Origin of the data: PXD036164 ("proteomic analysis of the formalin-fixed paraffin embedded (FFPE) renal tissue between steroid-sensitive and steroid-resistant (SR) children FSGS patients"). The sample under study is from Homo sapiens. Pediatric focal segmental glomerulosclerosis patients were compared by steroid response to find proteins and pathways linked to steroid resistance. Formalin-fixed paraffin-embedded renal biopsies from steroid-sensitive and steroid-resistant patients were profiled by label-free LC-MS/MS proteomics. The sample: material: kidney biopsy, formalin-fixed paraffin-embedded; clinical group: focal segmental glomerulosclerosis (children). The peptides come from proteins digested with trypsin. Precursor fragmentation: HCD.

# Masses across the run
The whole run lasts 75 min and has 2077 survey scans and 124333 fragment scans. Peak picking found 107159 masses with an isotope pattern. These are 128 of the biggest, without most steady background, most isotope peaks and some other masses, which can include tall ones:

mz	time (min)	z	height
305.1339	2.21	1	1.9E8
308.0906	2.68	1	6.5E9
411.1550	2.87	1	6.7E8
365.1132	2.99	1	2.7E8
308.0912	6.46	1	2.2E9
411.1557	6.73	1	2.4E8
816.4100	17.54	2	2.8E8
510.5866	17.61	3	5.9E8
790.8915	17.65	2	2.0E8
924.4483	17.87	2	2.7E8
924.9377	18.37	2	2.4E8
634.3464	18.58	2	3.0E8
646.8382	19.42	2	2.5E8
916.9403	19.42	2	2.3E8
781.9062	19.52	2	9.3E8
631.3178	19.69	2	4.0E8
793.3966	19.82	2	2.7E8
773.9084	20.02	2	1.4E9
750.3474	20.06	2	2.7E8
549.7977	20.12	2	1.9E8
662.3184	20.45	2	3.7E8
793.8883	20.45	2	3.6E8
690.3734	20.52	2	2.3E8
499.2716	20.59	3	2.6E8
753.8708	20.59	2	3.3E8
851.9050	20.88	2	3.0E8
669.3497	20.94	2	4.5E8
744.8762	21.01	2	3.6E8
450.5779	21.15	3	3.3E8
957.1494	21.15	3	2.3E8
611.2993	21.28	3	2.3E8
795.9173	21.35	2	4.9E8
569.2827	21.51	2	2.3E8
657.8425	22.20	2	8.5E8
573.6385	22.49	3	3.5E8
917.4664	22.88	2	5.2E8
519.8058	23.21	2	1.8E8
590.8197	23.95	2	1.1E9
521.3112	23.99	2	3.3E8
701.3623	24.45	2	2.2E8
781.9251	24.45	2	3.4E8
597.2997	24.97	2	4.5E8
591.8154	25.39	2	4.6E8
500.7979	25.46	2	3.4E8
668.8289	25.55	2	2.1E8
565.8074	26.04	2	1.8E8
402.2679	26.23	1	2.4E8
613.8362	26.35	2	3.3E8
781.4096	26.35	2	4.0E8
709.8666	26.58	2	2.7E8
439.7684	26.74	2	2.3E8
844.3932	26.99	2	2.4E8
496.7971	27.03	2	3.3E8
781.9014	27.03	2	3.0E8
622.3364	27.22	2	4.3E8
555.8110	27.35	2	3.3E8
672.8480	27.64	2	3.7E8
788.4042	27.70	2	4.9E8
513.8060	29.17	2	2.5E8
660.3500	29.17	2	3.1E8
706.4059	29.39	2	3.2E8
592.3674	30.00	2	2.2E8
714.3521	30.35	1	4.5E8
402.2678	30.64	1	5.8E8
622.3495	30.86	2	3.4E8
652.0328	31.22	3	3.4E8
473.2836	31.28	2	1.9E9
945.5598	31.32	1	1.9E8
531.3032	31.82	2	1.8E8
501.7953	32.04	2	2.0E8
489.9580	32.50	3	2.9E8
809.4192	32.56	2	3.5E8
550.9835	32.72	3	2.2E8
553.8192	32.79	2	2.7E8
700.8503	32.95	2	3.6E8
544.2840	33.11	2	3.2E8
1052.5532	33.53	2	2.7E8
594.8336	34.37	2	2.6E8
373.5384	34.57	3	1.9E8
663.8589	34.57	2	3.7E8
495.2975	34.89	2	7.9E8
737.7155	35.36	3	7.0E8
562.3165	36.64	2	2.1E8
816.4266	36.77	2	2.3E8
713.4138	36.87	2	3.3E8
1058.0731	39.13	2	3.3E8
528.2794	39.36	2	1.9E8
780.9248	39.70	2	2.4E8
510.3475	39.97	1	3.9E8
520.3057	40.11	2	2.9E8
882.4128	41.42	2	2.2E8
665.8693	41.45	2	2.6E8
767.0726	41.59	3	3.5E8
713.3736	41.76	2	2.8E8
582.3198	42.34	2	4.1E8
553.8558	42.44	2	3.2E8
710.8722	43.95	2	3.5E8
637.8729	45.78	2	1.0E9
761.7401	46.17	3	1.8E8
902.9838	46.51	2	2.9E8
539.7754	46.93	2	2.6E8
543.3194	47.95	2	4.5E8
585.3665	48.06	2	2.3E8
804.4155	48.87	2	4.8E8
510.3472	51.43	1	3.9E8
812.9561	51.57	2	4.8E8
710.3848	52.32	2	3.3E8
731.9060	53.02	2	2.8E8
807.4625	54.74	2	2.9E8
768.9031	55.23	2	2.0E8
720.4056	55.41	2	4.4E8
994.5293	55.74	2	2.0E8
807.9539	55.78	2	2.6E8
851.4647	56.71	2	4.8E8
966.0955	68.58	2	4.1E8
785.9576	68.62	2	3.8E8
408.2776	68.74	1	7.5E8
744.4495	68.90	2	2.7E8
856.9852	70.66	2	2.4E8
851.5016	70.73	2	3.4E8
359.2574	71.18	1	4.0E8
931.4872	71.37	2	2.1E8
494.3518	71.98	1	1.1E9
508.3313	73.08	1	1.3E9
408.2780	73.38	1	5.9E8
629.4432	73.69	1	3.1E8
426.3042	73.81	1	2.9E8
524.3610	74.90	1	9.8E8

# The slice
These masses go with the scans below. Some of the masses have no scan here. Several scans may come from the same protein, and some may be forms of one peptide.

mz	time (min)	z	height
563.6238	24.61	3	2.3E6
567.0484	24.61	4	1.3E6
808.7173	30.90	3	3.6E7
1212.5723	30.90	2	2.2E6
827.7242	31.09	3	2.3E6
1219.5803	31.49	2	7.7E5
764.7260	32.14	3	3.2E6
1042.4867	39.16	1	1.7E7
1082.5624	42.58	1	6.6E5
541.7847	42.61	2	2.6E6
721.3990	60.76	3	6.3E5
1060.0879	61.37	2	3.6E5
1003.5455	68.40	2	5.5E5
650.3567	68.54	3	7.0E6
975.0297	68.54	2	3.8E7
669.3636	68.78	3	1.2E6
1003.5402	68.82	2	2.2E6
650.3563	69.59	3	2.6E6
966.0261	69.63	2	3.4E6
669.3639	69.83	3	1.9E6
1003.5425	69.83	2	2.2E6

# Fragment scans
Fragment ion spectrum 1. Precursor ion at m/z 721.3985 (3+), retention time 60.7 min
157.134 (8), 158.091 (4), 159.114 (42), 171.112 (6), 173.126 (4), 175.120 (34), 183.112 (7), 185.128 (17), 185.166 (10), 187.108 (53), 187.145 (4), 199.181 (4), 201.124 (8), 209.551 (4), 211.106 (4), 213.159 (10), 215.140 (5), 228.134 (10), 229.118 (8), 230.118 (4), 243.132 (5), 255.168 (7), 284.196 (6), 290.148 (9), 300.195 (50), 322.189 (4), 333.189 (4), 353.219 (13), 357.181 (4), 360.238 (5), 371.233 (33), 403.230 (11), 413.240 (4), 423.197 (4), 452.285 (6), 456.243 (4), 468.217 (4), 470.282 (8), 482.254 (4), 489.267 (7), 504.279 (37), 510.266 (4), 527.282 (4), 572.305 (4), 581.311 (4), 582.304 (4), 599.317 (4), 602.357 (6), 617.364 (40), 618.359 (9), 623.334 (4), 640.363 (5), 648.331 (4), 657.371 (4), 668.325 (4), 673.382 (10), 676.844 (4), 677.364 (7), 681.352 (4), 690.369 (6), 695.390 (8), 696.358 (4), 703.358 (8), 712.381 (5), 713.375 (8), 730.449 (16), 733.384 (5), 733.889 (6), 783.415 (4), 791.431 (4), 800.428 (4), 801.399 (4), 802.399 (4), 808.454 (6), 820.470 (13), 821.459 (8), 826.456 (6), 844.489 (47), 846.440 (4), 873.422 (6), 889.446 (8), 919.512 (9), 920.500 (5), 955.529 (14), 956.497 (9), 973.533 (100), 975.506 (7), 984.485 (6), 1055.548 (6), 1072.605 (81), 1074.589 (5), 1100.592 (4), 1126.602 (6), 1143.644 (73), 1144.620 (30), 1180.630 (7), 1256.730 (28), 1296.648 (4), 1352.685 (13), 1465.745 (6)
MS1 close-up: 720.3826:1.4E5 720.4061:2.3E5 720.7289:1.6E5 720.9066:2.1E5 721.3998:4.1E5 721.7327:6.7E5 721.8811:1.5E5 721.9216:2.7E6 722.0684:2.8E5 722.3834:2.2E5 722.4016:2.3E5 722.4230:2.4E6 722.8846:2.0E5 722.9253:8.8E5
Peak labels: 175.120 [y1], 360.238 [y2], 489.267 [y3], 602.357 [y4], 673.382 [y5], 820.470 [y6], 919.512 [y7], 1180.630 [y10], 648.331 [y11²⁺], 1352.685 [y12], 676.844 [y12²⁺], 1465.745 [y13], 733.384 [y13²⁺], 228.134 [b2], 158.091 [y1-NH3], 582.304 [y10-NH3²⁺], 668.325 [y12-NH3²⁺], 211.106 [b2-NH3], 468.217 [b5-NH3], 733.889 [y13²⁺+i]
Likeliest peptide: LNAGEIVIGDGGFVFALEK(cam)R (very weak) or LNAGEIVIGDGGFVFALE(cam)KR (very weak)
These differ only in where the modification sits.

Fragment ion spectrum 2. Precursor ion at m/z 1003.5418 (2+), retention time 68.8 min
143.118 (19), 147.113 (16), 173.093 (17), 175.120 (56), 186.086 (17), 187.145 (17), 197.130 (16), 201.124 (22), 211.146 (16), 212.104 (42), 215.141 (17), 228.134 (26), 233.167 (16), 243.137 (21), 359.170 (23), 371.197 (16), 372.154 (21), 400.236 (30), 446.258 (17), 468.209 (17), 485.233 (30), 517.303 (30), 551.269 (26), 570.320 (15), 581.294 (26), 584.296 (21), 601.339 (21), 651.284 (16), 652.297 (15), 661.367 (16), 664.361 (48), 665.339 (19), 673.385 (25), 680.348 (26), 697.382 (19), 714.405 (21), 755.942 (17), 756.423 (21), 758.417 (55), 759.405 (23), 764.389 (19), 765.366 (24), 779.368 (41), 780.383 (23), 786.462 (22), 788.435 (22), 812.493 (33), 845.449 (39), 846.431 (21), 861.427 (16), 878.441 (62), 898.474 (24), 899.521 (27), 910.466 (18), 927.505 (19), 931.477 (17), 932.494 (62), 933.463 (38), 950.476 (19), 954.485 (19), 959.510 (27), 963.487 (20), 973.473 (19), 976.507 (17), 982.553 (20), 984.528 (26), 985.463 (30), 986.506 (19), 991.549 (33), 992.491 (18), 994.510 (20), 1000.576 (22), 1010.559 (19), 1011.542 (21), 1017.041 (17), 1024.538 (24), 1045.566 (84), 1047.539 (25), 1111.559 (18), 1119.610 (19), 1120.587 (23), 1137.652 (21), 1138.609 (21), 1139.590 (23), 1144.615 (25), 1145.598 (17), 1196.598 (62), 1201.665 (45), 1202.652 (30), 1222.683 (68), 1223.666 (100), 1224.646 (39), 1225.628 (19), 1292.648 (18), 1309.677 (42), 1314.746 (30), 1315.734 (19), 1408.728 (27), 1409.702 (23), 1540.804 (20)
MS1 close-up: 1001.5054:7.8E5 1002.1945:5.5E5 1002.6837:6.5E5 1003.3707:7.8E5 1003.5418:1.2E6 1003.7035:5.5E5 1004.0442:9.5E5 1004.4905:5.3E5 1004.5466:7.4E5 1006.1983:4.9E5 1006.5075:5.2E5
Peak labels: 147.113 [y1], 446.258 [y3], 517.303 [y4], 664.361 [y5], 1024.538 [y9], 1139.590 [y10], 1196.598 [y11], 1309.677 [y12], 1408.728 [y13], 228.134 [b2], 485.233 [b5], 697.382 [b7], 1292.648 [y12-NH3], 845.449 [y16-H2O²⁺], 468.209 [b5-NH3], 581.294 [b6-NH3], 680.348 [b7-NH3], 1225.628 [b13-H2O], 994.510 [precursor-H2O²⁺]
Likeliest peptide: LNAGEIVIGDGGFVFALE(cam)K (moderate)

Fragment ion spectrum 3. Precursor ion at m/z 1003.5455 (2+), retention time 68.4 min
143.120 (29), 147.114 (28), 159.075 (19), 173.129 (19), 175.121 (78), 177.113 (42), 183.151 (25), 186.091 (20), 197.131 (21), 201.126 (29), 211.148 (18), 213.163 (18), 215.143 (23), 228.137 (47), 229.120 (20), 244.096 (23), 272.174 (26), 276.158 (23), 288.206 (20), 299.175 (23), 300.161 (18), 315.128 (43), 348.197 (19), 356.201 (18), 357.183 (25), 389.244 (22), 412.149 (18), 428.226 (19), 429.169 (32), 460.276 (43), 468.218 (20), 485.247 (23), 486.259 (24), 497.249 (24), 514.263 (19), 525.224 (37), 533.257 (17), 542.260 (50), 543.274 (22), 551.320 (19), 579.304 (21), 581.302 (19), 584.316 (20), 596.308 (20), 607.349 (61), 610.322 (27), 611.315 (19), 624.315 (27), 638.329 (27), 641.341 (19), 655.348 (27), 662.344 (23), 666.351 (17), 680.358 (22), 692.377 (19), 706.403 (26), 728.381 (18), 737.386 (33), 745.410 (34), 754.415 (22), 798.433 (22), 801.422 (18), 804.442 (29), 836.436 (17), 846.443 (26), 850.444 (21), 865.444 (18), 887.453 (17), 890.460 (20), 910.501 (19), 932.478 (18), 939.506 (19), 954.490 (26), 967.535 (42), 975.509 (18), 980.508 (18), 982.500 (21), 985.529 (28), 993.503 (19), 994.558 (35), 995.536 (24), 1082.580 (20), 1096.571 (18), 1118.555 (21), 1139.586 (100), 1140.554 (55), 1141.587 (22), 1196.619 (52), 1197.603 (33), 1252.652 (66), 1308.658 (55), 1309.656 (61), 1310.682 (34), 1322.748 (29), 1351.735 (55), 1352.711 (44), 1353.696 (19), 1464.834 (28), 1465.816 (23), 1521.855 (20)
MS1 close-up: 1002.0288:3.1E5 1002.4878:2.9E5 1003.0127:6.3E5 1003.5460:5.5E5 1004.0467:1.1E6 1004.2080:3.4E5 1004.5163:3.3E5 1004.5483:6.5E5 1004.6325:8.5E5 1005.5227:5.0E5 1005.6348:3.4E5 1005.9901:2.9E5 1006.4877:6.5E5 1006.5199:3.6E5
Peak labels: 147.114 [y1], 276.158 [y2], 389.244 [y3], 460.276 [y4], 607.349 [y5], 910.501 [y8], 967.535 [y9], 1139.586 [y11], 1252.652 [y12], 1351.735 [y13], 1464.834 [y14], 228.137 [b2], 299.175 [b3], 356.201 [b4], 542.260 [b5], 655.348 [b6], 754.415 [b7], 1096.571 [b11], 638.329 [b6-NH3], 737.386 [b7-NH3], 514.263 [a5], 357.183 [int. GE(cam)I]
Likeliest peptide: LNAGE(cam)IVIGDGGFVFALEK (moderate)

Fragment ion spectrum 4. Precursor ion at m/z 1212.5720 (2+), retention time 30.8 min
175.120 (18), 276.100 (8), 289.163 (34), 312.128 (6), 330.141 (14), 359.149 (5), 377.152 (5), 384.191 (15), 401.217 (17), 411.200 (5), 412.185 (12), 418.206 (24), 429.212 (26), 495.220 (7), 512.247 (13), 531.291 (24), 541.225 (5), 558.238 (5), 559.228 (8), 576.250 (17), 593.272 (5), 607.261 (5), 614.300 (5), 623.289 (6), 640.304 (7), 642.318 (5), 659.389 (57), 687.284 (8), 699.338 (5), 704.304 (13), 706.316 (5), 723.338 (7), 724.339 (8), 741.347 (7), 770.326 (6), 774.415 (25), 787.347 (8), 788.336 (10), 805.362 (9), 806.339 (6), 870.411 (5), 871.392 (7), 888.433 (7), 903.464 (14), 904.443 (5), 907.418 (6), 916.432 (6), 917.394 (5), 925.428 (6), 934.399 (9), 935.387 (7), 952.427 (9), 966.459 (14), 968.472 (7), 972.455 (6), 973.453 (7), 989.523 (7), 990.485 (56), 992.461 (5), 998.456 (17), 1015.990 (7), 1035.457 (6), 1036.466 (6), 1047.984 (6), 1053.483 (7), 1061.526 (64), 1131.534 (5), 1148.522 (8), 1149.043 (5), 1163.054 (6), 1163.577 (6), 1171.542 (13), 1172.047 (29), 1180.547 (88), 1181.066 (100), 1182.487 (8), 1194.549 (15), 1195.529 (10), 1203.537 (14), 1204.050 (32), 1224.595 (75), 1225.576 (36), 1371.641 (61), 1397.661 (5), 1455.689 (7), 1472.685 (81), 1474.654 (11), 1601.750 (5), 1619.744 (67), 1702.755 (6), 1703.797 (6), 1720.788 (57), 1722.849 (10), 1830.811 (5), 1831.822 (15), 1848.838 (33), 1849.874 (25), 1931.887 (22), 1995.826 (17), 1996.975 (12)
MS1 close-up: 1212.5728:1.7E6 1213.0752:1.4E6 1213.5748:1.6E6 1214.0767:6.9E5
Peak labels: 175.120 [y1], 289.163 [y2], 418.206 [y3], 531.291 [y4], 659.389 [y5], 774.415 [y6], 903.464 [y7], 990.485 [y8], 1061.526 [y9], 1224.595 [y10], 1371.641 [y11], 1472.685 [y12], 1619.744 [y13], 1720.788 [y14], 998.456 [y16²⁺], 1047.984 [y17²⁺], 1148.522 [y19²⁺], 330.141 [b4], 429.212 [b5], 576.250 [b6], 704.304 [b7], 805.362 [b8], 952.427 [b9], 1053.483 [b10], 972.455 [y8-H2O], 973.453 [y8-NH3], 1455.689 [y12-NH3], 1601.750 [y13-H2O], 1703.797 [y14-NH3], 1831.822 [y15-NH3], 916.432 [y15-NH3²⁺], 966.459 [y16-CH4SO²⁺], 312.128 [b4-H2O], 411.200 [b5-H2O], 412.185 [b5-NH3], 512.247 [b6-CH4SO], 558.238 [b6-H2O], 559.228 [b6-NH3], 640.304 [b7-CH4SO], 687.284 [b7-NH3], 787.347 [b8-H2O], 788.336 [b8-NH3], 934.399 [b9-H2O], 935.387 [b9-NH3], 1035.457 [b10-H2O], 401.217 [a5], 1203.537 [precursor-H2O²⁺], 1204.050 [precursor-NH3²⁺], 276.100 [int. M(ox)Q], 377.152 [int. M(ox)QT], 1036.466 [b10-H2O+i]
Likeliest peptide: AGSNVM(ox)QTFTFYASEDKLENR (very strong)

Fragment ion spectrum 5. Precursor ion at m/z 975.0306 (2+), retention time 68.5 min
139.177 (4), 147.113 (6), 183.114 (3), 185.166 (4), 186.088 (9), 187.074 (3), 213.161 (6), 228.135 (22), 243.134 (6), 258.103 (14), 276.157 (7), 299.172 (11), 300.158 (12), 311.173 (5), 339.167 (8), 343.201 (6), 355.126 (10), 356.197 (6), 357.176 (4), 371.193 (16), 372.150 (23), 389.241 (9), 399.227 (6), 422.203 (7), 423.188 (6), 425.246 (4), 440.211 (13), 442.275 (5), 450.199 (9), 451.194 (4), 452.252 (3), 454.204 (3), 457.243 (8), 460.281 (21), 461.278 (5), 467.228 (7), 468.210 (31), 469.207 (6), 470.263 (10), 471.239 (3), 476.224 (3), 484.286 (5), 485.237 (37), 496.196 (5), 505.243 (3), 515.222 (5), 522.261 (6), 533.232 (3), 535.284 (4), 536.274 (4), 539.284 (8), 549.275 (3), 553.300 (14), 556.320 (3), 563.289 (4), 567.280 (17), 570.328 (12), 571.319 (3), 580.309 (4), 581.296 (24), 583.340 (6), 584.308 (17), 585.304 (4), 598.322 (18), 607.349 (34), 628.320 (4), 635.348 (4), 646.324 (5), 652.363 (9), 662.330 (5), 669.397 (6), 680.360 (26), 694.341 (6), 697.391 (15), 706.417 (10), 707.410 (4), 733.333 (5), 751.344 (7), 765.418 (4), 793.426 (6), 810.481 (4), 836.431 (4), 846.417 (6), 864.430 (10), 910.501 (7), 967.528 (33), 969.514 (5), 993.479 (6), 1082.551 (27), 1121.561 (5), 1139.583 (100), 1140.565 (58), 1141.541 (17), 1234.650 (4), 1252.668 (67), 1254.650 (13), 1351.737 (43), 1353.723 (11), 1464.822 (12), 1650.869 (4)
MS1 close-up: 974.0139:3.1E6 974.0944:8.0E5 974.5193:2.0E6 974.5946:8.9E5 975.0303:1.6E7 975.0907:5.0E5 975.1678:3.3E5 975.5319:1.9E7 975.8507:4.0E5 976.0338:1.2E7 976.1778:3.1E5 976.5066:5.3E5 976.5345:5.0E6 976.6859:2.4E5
Peak labels: 147.113 [y1], 276.157 [y2], 389.241 [y3], 460.281 [y4], 607.349 [y5], 706.417 [y6], 910.501 [y8], 967.528 [y9], 1082.551 [y10], 1139.583 [y11], 1252.668 [y12], 1351.737 [y13], 1464.822 [y14], 1650.869 [y16], 228.135 [b2], 299.172 [b3], 356.197 [b4], 485.237 [b5], 598.322 [b6], 697.391 [b7], 810.481 [b8], 1121.561 [y11-H2O], 1234.650 [y12-H2O], 339.167 [b4-NH3], 467.228 [b5-H2O], 468.210 [b5-NH3], 580.309 [b6-H2O], 581.296 [b6-NH3], 680.360 [b7-NH3], 457.243 [a5], 570.328 [a6], 669.397 [a7], 185.166 [int. IV-CO], 186.088 [int. NA], 187.074 [int. GE], 213.161 [int. IV], 243.134 [int. EI], 300.158 [int. GEI], 371.193 [int. AGEI], 372.150 [int. NAGE], 399.227 [int. GEIV]
Likeliest peptide: LNAGEIVIGDGGFVFALEK (very strong)

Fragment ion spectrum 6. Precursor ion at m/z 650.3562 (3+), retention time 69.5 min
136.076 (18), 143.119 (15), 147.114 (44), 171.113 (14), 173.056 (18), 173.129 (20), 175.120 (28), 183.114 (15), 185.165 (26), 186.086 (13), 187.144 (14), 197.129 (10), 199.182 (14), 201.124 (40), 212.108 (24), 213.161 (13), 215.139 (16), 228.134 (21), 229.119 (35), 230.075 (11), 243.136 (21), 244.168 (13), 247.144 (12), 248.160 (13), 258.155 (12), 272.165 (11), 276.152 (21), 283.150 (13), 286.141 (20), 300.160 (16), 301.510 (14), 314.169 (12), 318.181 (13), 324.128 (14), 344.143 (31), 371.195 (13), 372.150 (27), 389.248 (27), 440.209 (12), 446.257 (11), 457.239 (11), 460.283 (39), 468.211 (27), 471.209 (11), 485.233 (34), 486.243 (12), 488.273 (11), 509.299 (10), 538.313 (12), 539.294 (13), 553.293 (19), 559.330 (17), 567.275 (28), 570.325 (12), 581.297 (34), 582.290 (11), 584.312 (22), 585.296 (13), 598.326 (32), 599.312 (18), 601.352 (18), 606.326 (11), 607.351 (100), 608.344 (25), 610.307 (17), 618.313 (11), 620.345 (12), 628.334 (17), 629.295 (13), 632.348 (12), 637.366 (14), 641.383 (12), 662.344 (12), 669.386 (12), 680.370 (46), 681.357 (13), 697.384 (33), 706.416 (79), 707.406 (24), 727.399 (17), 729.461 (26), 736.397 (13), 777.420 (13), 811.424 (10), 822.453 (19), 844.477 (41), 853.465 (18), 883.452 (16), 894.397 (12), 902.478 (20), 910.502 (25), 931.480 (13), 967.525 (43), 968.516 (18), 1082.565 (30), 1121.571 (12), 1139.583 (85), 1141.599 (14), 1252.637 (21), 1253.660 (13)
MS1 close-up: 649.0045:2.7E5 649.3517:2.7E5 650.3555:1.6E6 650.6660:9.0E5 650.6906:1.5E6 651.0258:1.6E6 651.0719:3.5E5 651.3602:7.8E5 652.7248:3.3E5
Same neutral mass as scan 5, at another charge. Shared peaks include scan 5's y2, y4, y5, y6, y8, y9, y10 and y11.
Peak labels: 147.114 [y1], 276.152 [y2], 460.283 [y4], 607.351 [y5], 706.416 [y6], 910.502 [y8], 967.525 [y9], 1082.565 [y10], 1139.583 [y11], 1252.637 [y12], 228.134 [b2], 485.233 [b5], 598.326 [b6], 697.384 [b7], 1121.571 [y11-H2O], 618.313 [y12-NH3²⁺], 468.211 [b5-NH3], 581.297 [b6-NH3], 680.370 [b7-NH3], 457.239 [a5], 570.325 [a6], 286.141 [int. IGD], 314.169 [int. ALE], 318.181 [int. VFA], 371.195 [int. AGEI], 372.150 [int. NAGE]
Likeliest peptide: LNAGEIVIGDGGFVFALEK (very strong)

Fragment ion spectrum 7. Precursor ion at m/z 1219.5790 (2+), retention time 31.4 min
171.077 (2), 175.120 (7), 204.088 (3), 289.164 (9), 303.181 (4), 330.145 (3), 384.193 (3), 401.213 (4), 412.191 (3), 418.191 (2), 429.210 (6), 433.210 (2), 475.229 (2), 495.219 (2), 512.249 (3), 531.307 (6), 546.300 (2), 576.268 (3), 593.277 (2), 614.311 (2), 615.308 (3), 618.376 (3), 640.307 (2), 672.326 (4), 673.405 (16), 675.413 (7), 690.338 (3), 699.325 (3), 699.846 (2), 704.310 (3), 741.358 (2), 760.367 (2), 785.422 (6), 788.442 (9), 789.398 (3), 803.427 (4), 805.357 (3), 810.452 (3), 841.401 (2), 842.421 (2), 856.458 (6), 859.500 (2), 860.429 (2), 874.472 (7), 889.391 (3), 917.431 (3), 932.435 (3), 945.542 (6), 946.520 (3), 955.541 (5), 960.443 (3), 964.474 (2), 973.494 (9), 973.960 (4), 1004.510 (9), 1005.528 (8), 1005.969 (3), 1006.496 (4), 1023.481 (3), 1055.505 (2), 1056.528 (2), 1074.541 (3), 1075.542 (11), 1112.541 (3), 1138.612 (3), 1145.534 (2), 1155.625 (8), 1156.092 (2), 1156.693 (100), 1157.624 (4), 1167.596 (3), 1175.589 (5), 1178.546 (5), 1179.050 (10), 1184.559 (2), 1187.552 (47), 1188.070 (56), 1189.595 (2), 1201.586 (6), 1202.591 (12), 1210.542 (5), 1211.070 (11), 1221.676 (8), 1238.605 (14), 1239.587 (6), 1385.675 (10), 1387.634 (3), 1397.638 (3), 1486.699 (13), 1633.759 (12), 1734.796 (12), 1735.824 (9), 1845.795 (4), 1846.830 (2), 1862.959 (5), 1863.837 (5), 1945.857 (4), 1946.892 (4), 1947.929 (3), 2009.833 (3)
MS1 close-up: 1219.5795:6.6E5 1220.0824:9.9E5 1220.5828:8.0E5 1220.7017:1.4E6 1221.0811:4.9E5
Relative to scan 4, the neutral mass is about 14.01 Da heavier. The peaks in common include scan 4's b4, b5, b7, b8, y1 and y2. Moved by the same mass: that scan's y5 to 673.405, y8 to 1004.510, y9 to 1075.542, y10 to 1238.605, y11 to 1385.675.
Peak labels: 175.120 [y1], 289.164 [y2], 673.405 [y5], 1004.510 [y8], 1075.542 [y9], 1238.605 [y10], 1385.675 [y11], 1486.699 [y12], 1633.759 [y13], 330.145 [b4], 429.210 [b5], 704.310 [b7], 805.357 [b8], 512.249 [b6-CH4SO], 640.307 [b7-CH4SO], 741.358 [b8-CH4SO], 401.213 [a5], 1210.542 [precursor-H2O²⁺], 1211.070 [precursor-NH3²⁺]
Likeliest peptide: AGSNVM(ox)QTFTFYASEDK(me)LENR (moderate) or AGSNVM(ox)QTFTFYASEDKLE(me)NR (very weak)
These differ only in where the modification sits.

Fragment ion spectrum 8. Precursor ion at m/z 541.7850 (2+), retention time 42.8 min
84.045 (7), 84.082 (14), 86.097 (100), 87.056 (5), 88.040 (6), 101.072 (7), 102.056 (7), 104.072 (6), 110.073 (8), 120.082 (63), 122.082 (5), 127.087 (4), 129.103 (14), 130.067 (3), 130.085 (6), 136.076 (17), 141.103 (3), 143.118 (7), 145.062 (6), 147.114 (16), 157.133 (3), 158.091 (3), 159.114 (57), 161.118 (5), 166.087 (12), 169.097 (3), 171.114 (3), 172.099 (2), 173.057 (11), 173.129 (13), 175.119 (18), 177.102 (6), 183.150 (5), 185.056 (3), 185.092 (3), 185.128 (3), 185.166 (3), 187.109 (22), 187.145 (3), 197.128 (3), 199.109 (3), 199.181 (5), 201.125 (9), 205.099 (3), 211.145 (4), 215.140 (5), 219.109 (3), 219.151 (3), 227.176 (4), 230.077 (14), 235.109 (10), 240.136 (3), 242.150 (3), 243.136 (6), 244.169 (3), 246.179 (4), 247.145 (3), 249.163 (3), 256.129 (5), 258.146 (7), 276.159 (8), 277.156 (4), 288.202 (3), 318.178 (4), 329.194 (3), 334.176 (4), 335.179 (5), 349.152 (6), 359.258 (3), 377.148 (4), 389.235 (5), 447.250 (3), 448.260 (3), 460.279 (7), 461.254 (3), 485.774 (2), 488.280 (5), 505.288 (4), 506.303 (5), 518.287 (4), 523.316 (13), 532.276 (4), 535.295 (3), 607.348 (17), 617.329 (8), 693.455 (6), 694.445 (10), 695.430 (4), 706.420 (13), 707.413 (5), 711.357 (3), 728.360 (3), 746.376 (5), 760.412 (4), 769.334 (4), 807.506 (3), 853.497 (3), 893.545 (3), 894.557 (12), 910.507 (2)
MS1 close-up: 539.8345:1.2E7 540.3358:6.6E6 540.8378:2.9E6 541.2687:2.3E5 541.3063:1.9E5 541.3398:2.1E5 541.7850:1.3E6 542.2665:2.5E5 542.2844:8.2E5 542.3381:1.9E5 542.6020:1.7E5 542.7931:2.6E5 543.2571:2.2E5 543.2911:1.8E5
Against scan 5, this peptide measures about 866.49 Da lighter. Recurring here: scan 5's y1, y2, y4, y5, y6 and y8.
Peak labels: 147.114 [y1], 276.159 [y2], 460.279 [y4], 607.348 [y5], 706.420 [y6], 853.497 [y7], 910.507 [y8], 173.057 [b2], 230.077 [b3], 377.148 [b4], 129.103 [y1-H2O], 130.085 [y1-NH3], 258.146 [y2-H2O], 447.250 [y8-NH3²⁺], 88.040 [a1], 145.062 [a2], 349.152 [a4], 84.045 [immonium E-H2O], 84.082 [immonium K-NH3], 86.097 [immonium L/I], 102.056 [immonium E], 120.082 [immonium F]
Likeliest peptide: DGGFVFALEK (very strong)

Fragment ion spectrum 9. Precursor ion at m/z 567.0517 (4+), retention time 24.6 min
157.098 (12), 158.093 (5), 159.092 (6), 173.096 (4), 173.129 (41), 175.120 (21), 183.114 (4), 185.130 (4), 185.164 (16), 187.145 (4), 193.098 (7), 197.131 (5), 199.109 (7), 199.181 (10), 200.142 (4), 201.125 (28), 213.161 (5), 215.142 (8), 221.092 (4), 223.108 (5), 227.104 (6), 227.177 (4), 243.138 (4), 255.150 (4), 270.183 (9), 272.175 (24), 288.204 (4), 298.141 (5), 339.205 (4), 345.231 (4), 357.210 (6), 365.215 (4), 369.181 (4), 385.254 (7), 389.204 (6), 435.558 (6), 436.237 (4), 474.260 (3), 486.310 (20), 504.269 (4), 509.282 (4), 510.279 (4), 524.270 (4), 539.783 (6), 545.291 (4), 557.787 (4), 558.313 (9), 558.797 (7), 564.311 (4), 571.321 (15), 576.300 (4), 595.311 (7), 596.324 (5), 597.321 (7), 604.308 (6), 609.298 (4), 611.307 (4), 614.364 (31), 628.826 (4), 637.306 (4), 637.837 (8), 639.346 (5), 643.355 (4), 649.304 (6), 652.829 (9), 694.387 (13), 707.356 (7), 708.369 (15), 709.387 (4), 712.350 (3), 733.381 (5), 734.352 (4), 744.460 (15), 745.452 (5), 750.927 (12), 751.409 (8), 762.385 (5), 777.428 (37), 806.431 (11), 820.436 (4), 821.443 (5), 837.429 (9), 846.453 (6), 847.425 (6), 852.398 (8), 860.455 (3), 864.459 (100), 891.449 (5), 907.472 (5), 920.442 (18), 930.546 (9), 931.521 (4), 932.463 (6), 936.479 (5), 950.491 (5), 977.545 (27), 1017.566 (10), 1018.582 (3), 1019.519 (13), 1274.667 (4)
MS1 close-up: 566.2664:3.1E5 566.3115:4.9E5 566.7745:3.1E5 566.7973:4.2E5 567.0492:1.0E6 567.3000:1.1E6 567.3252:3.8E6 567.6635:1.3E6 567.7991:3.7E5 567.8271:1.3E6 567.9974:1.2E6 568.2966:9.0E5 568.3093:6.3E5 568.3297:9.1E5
Peak labels: 175.120 [y1], 345.231 [y3], 474.260 [y4], 571.321 [y5], 708.369 [y6], 837.429 [y7], 936.479 [y8], 504.269 [y9²⁺], 539.783 [y10²⁺], 604.308 [y11²⁺], 652.829 [y12²⁺], 435.558 [y12³⁺], 221.092 [b2], 847.425 [b16²⁺], 158.093 [y1-NH3], 595.311 [y11-H2O²⁺], 558.313 [b6-H2O], 193.098 [a2], 159.092 [immonium W]
Likeliest peptide: GYVKAGPWTPEAAVEHPEAVR isolated at M+1 (strong)

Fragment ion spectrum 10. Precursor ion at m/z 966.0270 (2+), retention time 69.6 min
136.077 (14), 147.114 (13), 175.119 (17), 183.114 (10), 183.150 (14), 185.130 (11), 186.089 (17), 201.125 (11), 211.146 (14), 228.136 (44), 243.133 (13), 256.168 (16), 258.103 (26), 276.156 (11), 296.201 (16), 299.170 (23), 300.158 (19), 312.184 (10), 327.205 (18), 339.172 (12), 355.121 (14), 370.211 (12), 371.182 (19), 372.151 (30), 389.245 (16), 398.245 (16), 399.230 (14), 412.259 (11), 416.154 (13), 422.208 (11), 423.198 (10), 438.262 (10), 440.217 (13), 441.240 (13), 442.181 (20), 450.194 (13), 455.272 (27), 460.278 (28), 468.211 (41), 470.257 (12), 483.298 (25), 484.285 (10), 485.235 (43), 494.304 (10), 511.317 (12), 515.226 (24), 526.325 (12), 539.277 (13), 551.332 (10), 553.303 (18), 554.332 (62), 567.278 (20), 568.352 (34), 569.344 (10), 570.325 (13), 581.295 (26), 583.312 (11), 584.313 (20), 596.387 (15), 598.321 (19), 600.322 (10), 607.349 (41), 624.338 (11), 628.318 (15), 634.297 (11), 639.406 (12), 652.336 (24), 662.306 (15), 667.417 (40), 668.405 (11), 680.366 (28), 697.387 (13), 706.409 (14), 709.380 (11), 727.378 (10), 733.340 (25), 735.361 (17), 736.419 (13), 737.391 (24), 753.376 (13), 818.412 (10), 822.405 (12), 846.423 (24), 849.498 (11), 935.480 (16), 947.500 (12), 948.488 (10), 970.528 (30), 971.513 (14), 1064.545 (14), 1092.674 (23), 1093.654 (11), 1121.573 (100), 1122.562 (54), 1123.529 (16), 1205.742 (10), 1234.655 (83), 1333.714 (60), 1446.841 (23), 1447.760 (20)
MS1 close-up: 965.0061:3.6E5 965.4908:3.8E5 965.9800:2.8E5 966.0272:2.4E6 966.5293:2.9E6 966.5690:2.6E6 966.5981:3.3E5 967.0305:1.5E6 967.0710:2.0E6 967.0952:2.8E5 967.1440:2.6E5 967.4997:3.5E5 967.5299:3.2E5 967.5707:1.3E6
Against scan 5, the neutral mass is about 18.01 Da lighter. Shared peaks include that scan's b6, b7, y1, y2, y3, y4, y5 and y6. Shifted by that mass: that scan's y10 to 1064.545, y11 to 1121.573, y12 to 1234.655, y13 to 1333.714.
Peak labels: 147.114 [y1], 276.156 [y2], 389.245 [y3], 460.278 [y4], 607.349 [y5], 706.409 [y6], 1064.545 [y10], 1121.573 [y11], 1234.655 [y12], 1333.714 [y13], 228.136 [b2], 299.170 [b3], 485.235 [b5], 598.321 [b6], 697.387 [b7], 339.172 [b4-NH3], 468.211 [b5-NH3], 581.295 [b6-NH3], 680.366 [b7-NH3], 849.498 [b9-H2O], 947.500 [b10-NH3], 570.325 [a6], 300.158 [int. GEI], 372.151 [int. NAGE]
Likeliest peptide: LNAGEIVIGD(-h2o)GGFVFALEK (strong)

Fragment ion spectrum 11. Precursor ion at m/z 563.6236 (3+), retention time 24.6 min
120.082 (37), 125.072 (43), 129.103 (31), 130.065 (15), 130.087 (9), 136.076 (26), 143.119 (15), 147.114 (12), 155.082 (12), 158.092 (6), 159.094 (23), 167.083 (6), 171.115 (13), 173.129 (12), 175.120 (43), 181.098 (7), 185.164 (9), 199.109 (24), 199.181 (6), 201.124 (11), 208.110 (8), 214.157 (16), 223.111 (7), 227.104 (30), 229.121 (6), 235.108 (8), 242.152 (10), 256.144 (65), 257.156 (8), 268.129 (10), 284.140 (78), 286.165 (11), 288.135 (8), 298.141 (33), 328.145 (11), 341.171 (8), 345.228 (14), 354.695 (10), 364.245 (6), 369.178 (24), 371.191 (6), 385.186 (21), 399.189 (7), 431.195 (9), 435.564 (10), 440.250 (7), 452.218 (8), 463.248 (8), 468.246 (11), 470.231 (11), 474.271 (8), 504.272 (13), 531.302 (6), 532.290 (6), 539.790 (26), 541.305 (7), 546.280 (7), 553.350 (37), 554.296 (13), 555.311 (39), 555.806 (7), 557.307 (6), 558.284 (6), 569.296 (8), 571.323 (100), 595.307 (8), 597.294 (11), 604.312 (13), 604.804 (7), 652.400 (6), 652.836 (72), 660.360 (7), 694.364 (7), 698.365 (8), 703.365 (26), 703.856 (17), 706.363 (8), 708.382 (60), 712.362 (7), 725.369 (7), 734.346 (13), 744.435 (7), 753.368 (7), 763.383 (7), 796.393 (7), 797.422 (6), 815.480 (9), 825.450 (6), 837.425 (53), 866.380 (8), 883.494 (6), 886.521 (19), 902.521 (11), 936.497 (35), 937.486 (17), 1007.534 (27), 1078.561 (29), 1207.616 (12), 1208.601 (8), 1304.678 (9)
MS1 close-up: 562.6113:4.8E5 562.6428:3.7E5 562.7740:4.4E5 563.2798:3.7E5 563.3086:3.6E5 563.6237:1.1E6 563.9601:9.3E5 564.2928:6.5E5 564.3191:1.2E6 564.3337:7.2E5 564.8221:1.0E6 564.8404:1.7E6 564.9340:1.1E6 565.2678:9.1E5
Peak labels: 175.120 [y1], 345.228 [y3], 474.271 [y4], 571.323 [y5], 286.165 [y5²⁺], 708.382 [y6], 354.695 [y6²⁺], 837.425 [y7], 936.497 [y8], 1007.534 [y9], 504.272 [y9²⁺], 1078.561 [y10], 539.790 [y10²⁺], 1207.616 [y11], 604.312 [y11²⁺], 1304.678 [y12], 652.836 [y12²⁺], 435.564 [y12³⁺], 703.365 [y13²⁺], 796.393 [y14²⁺], 284.140 [b2], 385.186 [b3], 753.368 [b7], 158.092 [y1-NH3], 229.121 [y4-NH3²⁺], 554.296 [y5-NH3], 595.307 [y11-H2O²⁺], 694.364 [y13-H2O²⁺], 256.144 [a2], 725.369 [a7], 143.119 [int. AV-CO], 171.115 [int. AV], 181.098 [int. TP-H2O], 199.109 [int. TP], 227.104 [int. PE], 242.152 [int. AAV], 288.135 [int. WT], 298.141 [int. PEA], 369.178 [int. PEAA], 399.189 [int. TPEA], 468.246 [int. PEAAV], 597.294 [int. PEAAVE], 159.094 [immonium W]
Likeliest peptide: PWTPEAAVEHPEAVR (very strong)

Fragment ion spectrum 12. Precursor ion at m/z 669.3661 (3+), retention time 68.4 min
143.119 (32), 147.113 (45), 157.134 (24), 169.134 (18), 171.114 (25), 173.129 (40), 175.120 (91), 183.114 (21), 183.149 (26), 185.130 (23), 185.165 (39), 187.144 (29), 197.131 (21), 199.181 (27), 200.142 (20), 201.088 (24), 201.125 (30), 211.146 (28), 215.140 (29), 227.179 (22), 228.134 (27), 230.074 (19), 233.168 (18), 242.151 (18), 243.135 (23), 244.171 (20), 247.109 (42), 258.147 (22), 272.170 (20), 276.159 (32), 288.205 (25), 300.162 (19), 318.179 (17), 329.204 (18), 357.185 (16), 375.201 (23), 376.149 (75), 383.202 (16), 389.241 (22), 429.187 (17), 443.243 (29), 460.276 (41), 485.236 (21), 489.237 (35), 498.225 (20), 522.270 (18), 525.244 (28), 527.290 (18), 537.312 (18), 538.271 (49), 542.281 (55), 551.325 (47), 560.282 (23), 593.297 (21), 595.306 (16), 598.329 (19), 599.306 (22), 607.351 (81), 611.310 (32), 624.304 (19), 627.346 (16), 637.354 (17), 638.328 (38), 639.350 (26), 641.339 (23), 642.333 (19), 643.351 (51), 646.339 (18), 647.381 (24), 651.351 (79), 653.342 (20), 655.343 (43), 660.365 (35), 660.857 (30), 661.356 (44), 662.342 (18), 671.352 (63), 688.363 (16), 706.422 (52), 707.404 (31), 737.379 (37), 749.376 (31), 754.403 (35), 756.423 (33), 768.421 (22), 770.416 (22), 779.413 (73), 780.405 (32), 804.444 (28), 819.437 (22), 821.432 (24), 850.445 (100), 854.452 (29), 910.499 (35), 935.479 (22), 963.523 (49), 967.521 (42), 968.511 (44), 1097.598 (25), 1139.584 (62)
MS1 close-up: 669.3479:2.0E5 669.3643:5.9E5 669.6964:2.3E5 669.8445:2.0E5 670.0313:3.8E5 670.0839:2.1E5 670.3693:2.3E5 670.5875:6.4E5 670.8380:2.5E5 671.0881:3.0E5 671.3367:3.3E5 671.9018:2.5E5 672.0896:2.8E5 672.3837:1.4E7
Peak labels: 147.113 [y1], 276.159 [y2], 389.241 [y3], 460.276 [y4], 607.351 [y5], 706.422 [y6], 910.499 [y8], 967.521 [y9], 1139.584 [y11], 854.452 [y16²⁺], 228.134 [b2], 655.343 [b6], 754.403 [b7], 258.147 [y2-H2O], 443.243 [y4-NH3], 737.379 [b7-NH3], 200.142 [a2], 627.346 [a6], 318.179 [int. VFA]
Likeliest peptide: LNAGE(cam)IVIGDGGFVFALEK (very weak) or (cam)-LNAGEIVIGDGGFVFALEK (very weak)
These differ only in where the modification sits.

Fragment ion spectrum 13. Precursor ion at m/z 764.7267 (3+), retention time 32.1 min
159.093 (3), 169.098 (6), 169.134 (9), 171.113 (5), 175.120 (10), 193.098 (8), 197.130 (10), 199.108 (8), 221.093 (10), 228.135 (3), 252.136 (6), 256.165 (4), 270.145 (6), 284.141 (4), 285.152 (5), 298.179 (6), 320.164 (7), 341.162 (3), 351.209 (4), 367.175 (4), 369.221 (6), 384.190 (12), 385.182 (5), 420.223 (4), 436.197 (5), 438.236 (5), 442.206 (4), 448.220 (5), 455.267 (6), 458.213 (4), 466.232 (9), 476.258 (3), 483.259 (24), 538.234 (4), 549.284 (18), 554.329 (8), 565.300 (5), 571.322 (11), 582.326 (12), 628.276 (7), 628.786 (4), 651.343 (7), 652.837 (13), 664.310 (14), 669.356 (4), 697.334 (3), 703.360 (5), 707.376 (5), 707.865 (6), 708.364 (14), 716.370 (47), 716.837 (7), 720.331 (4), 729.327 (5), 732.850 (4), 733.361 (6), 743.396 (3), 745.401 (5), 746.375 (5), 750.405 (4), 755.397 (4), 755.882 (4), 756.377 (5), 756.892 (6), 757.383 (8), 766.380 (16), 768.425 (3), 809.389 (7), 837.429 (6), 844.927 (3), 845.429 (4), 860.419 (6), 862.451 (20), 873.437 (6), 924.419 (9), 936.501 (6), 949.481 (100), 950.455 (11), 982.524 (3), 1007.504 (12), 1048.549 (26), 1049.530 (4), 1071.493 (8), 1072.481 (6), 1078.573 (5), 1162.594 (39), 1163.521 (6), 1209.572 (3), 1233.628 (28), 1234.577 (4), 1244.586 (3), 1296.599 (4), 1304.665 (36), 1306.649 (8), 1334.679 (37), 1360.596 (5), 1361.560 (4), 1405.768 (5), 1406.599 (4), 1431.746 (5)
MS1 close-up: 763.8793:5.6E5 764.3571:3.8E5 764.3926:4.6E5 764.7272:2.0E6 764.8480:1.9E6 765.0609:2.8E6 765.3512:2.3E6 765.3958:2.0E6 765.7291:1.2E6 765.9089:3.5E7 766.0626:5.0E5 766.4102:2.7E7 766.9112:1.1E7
Peak labels: 175.120 [y1], 571.322 [y5], 837.429 [y7], 936.501 [y8], 1078.573 [y10], 1304.665 [y12], 652.837 [y12²⁺], 703.360 [y13²⁺], 844.927 [y15²⁺], 873.437 [y16²⁺], 221.093 [b2], 320.164 [b3], 193.098 [a2], 159.093 [immonium W], 845.429 [y15²⁺+i]
Likeliest peptide: GYVK(fo)AGPWTPEAAVEHPEAVR (weak)

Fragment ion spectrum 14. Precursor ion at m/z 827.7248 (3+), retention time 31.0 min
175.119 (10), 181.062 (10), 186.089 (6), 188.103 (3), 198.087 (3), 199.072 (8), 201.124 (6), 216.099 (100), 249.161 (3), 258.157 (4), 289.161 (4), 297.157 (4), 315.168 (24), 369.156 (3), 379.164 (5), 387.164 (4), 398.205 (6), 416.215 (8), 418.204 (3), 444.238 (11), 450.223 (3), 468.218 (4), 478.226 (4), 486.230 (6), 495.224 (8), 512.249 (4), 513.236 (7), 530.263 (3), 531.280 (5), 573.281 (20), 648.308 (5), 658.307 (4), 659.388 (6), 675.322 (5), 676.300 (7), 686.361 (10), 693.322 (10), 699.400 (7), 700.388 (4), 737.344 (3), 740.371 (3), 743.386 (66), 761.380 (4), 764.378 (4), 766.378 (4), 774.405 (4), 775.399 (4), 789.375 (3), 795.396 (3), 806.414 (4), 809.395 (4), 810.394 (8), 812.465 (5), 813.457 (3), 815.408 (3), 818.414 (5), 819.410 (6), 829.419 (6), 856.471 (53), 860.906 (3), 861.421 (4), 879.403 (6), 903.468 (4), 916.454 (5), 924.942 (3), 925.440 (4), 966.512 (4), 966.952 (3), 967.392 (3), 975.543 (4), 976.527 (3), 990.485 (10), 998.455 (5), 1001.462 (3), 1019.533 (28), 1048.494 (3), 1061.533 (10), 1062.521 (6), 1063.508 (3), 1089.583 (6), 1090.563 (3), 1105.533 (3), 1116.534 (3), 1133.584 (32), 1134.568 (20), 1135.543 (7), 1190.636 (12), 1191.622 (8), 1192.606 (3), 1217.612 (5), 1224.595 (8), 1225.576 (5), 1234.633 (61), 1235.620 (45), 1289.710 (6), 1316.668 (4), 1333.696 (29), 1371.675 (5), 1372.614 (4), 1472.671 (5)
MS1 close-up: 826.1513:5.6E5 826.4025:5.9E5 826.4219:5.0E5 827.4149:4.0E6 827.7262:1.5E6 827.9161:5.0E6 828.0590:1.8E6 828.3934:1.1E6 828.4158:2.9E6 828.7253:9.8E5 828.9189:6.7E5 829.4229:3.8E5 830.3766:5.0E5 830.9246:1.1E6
Peak labels: nothing assigned
Likeliest peptide: unidentified

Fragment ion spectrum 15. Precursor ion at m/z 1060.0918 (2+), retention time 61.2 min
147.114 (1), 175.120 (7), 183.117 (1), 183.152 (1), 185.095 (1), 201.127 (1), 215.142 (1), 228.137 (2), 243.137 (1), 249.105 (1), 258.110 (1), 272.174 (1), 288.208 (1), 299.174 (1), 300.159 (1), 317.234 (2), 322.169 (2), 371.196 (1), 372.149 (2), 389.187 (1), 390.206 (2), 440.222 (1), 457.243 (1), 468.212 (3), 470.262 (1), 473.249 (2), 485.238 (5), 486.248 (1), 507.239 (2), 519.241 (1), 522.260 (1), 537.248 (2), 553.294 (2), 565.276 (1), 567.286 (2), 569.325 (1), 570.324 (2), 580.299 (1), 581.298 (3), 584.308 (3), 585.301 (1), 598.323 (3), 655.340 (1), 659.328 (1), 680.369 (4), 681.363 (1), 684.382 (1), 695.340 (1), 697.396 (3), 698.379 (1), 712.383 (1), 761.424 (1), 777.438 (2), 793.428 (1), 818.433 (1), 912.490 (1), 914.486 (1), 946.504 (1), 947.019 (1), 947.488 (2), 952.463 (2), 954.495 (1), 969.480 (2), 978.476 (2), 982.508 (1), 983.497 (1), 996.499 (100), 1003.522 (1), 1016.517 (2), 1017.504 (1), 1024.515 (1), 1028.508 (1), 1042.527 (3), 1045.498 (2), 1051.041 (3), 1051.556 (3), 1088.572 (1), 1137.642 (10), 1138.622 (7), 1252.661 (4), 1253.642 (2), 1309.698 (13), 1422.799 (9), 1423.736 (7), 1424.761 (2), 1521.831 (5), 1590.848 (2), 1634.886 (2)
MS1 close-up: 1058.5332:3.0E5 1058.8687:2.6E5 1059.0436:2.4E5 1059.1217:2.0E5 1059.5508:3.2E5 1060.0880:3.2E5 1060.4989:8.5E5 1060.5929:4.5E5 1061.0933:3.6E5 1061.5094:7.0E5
Compared with scan 6, this peptide measures about 170.12 Da heavier. Shared peaks include that scan's b2, b5, b6 and b7. Shifted by that mass: scan 6's y1 to 317.234 (y2 here), y9 to 1137.642 (y10 here), y10 to 1252.661 (y11 here), y11 to 1309.698 (y12 here).
Peak labels: 175.120 [y1], 317.234 [y2], 1137.642 [y10], 569.325 [y10²⁺], 1252.661 [y11], 1309.698 [y12], 655.340 [y12²⁺], 1422.799 [y13], 1521.831 [y14], 761.424 [y14²⁺], 946.504 [y18²⁺], 1003.522 [y19²⁺], 228.137 [b2], 299.174 [b3], 485.238 [b5], 598.323 [b6], 697.396 [b7], 982.508 [b10], 468.212 [b5-NH3], 580.299 [b6-H2O], 581.298 [b6-NH3], 680.369 [b7-NH3], 457.243 [a5], 570.324 [a6], 1051.556 [precursor-NH3²⁺], 258.110 [int. AGE], 371.196 [int. AGEI]
Likeliest peptide: LNAGEIVIGDGGFVFALEK(me)R (strong)

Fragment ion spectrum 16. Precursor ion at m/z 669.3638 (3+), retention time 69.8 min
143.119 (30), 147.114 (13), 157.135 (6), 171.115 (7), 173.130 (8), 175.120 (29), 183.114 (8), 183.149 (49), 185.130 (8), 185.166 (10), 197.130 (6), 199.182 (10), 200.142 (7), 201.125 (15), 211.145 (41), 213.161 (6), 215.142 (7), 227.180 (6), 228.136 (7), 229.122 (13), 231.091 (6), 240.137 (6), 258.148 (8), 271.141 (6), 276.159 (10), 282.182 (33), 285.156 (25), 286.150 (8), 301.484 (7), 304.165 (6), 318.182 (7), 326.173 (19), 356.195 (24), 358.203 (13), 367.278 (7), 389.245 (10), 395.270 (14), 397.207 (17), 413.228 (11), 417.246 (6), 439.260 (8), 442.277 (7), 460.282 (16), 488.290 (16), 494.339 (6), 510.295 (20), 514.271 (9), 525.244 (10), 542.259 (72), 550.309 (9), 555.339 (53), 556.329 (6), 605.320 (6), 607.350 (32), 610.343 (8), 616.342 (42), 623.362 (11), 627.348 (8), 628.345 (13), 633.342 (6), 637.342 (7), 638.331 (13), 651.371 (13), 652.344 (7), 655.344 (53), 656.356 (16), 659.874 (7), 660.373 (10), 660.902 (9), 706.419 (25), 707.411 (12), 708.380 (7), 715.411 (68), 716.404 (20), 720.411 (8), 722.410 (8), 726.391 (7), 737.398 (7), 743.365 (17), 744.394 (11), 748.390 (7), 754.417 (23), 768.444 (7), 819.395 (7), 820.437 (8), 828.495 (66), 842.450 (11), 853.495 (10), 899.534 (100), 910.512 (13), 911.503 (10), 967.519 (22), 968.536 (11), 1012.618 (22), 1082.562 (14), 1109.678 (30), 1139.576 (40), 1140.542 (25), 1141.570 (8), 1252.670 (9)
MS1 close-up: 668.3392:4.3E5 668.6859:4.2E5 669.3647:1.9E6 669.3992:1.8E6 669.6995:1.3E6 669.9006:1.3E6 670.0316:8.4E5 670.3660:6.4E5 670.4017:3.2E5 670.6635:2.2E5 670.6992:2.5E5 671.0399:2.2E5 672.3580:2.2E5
Against scan 6, the neutral mass is about 57.02 Da heavier. Recurring here: scan 6's y2, y4, y5, y6, y8, y9, y10 and y11. Moved by the same mass: scan 6's b2 to 285.156, b5 to 542.259, b6 to 655.344, b7 to 754.417.
Peak labels: 147.114 [y1], 276.159 [y2], 389.245 [y3], 460.282 [y4], 607.350 [y5], 706.419 [y6], 853.495 [y7], 910.512 [y8], 967.519 [y9], 1082.562 [y10], 1139.576 [y11], 1252.670 [y12], 171.115 [b1], 285.156 [b2], 356.195 [b3], 542.259 [b5], 655.344 [b6], 754.417 [b7], 258.148 [y2-H2O], 442.277 [y4-H2O], 525.244 [b5-NH3], 637.342 [b6-H2O], 638.331 [b6-NH3], 737.398 [b7-NH3], 143.119 [a1], 627.348 [a6], 318.182 [int. VFA]
Likeliest peptide: (cam)-LNAGEIVIGDGGFVFALEK (strong)

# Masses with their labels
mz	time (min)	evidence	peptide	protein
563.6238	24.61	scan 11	PWTPEAAVEHPEAVR	BHMT
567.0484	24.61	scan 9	GYVKAGPWTPEAAVEHPEAVR isolated at M+1	BHMT
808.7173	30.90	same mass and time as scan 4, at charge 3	AGSNVM(ox)QTFTFYASEDKLENR	BHMT
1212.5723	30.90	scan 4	AGSNVM(ox)QTFTFYASEDKLENR	BHMT
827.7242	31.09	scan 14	unknown	-
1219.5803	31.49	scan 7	AGSNVM(ox)QTFTFYASEDK(me)LENR (site uncertain)	BHMT
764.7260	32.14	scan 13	GYVK(fo)AGPWTPEAAVEHPEAVR (only a guess)	BHMT, if the peptide is right
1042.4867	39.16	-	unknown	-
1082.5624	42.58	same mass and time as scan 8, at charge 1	DGGFVFALEK	BHMT
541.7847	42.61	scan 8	DGGFVFALEK	BHMT
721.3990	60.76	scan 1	LNAGEIVIGDGGFVFALEK(cam)R (only a guess)	BHMT, if the peptide is right
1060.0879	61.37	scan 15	LNAGEIVIGDGGFVFALEK(me)R	BHMT
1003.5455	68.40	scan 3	LNAGE(cam)IVIGDGGFVFALEK (uncertain)	BHMT, if the peptide is right
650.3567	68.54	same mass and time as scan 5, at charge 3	LNAGEIVIGDGGFVFALEK	BHMT
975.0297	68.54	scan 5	LNAGEIVIGDGGFVFALEK	BHMT
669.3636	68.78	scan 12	LNAGE(cam)IVIGDGGFVFALEK (only a guess)	BHMT, if the peptide is right
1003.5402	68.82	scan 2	LNAGEIVIGDGGFVFALE(cam)K (uncertain)	BHMT, if the peptide is right
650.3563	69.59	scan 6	LNAGEIVIGDGGFVFALEK	BHMT
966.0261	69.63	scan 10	LNAGEIVIGD(-h2o)GGFVFALEK	BHMT
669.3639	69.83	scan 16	(cam)-LNAGEIVIGDGGFVFALEK	BHMT
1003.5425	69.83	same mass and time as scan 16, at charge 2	(cam)-LNAGEIVIGDGGFVFALEK	BHMT

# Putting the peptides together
- Scans 4, 5, 6, 7, 8, 9, 10, 11, 15 and 16: 6 peptides of Betaine--homocysteine S-methyltransferase 1 (BHMT, Q93088). These scans cover residues 17-57 and 66-86 of its 406 residues. Scans 1, 2, 3, 12 and 13 may belong here too.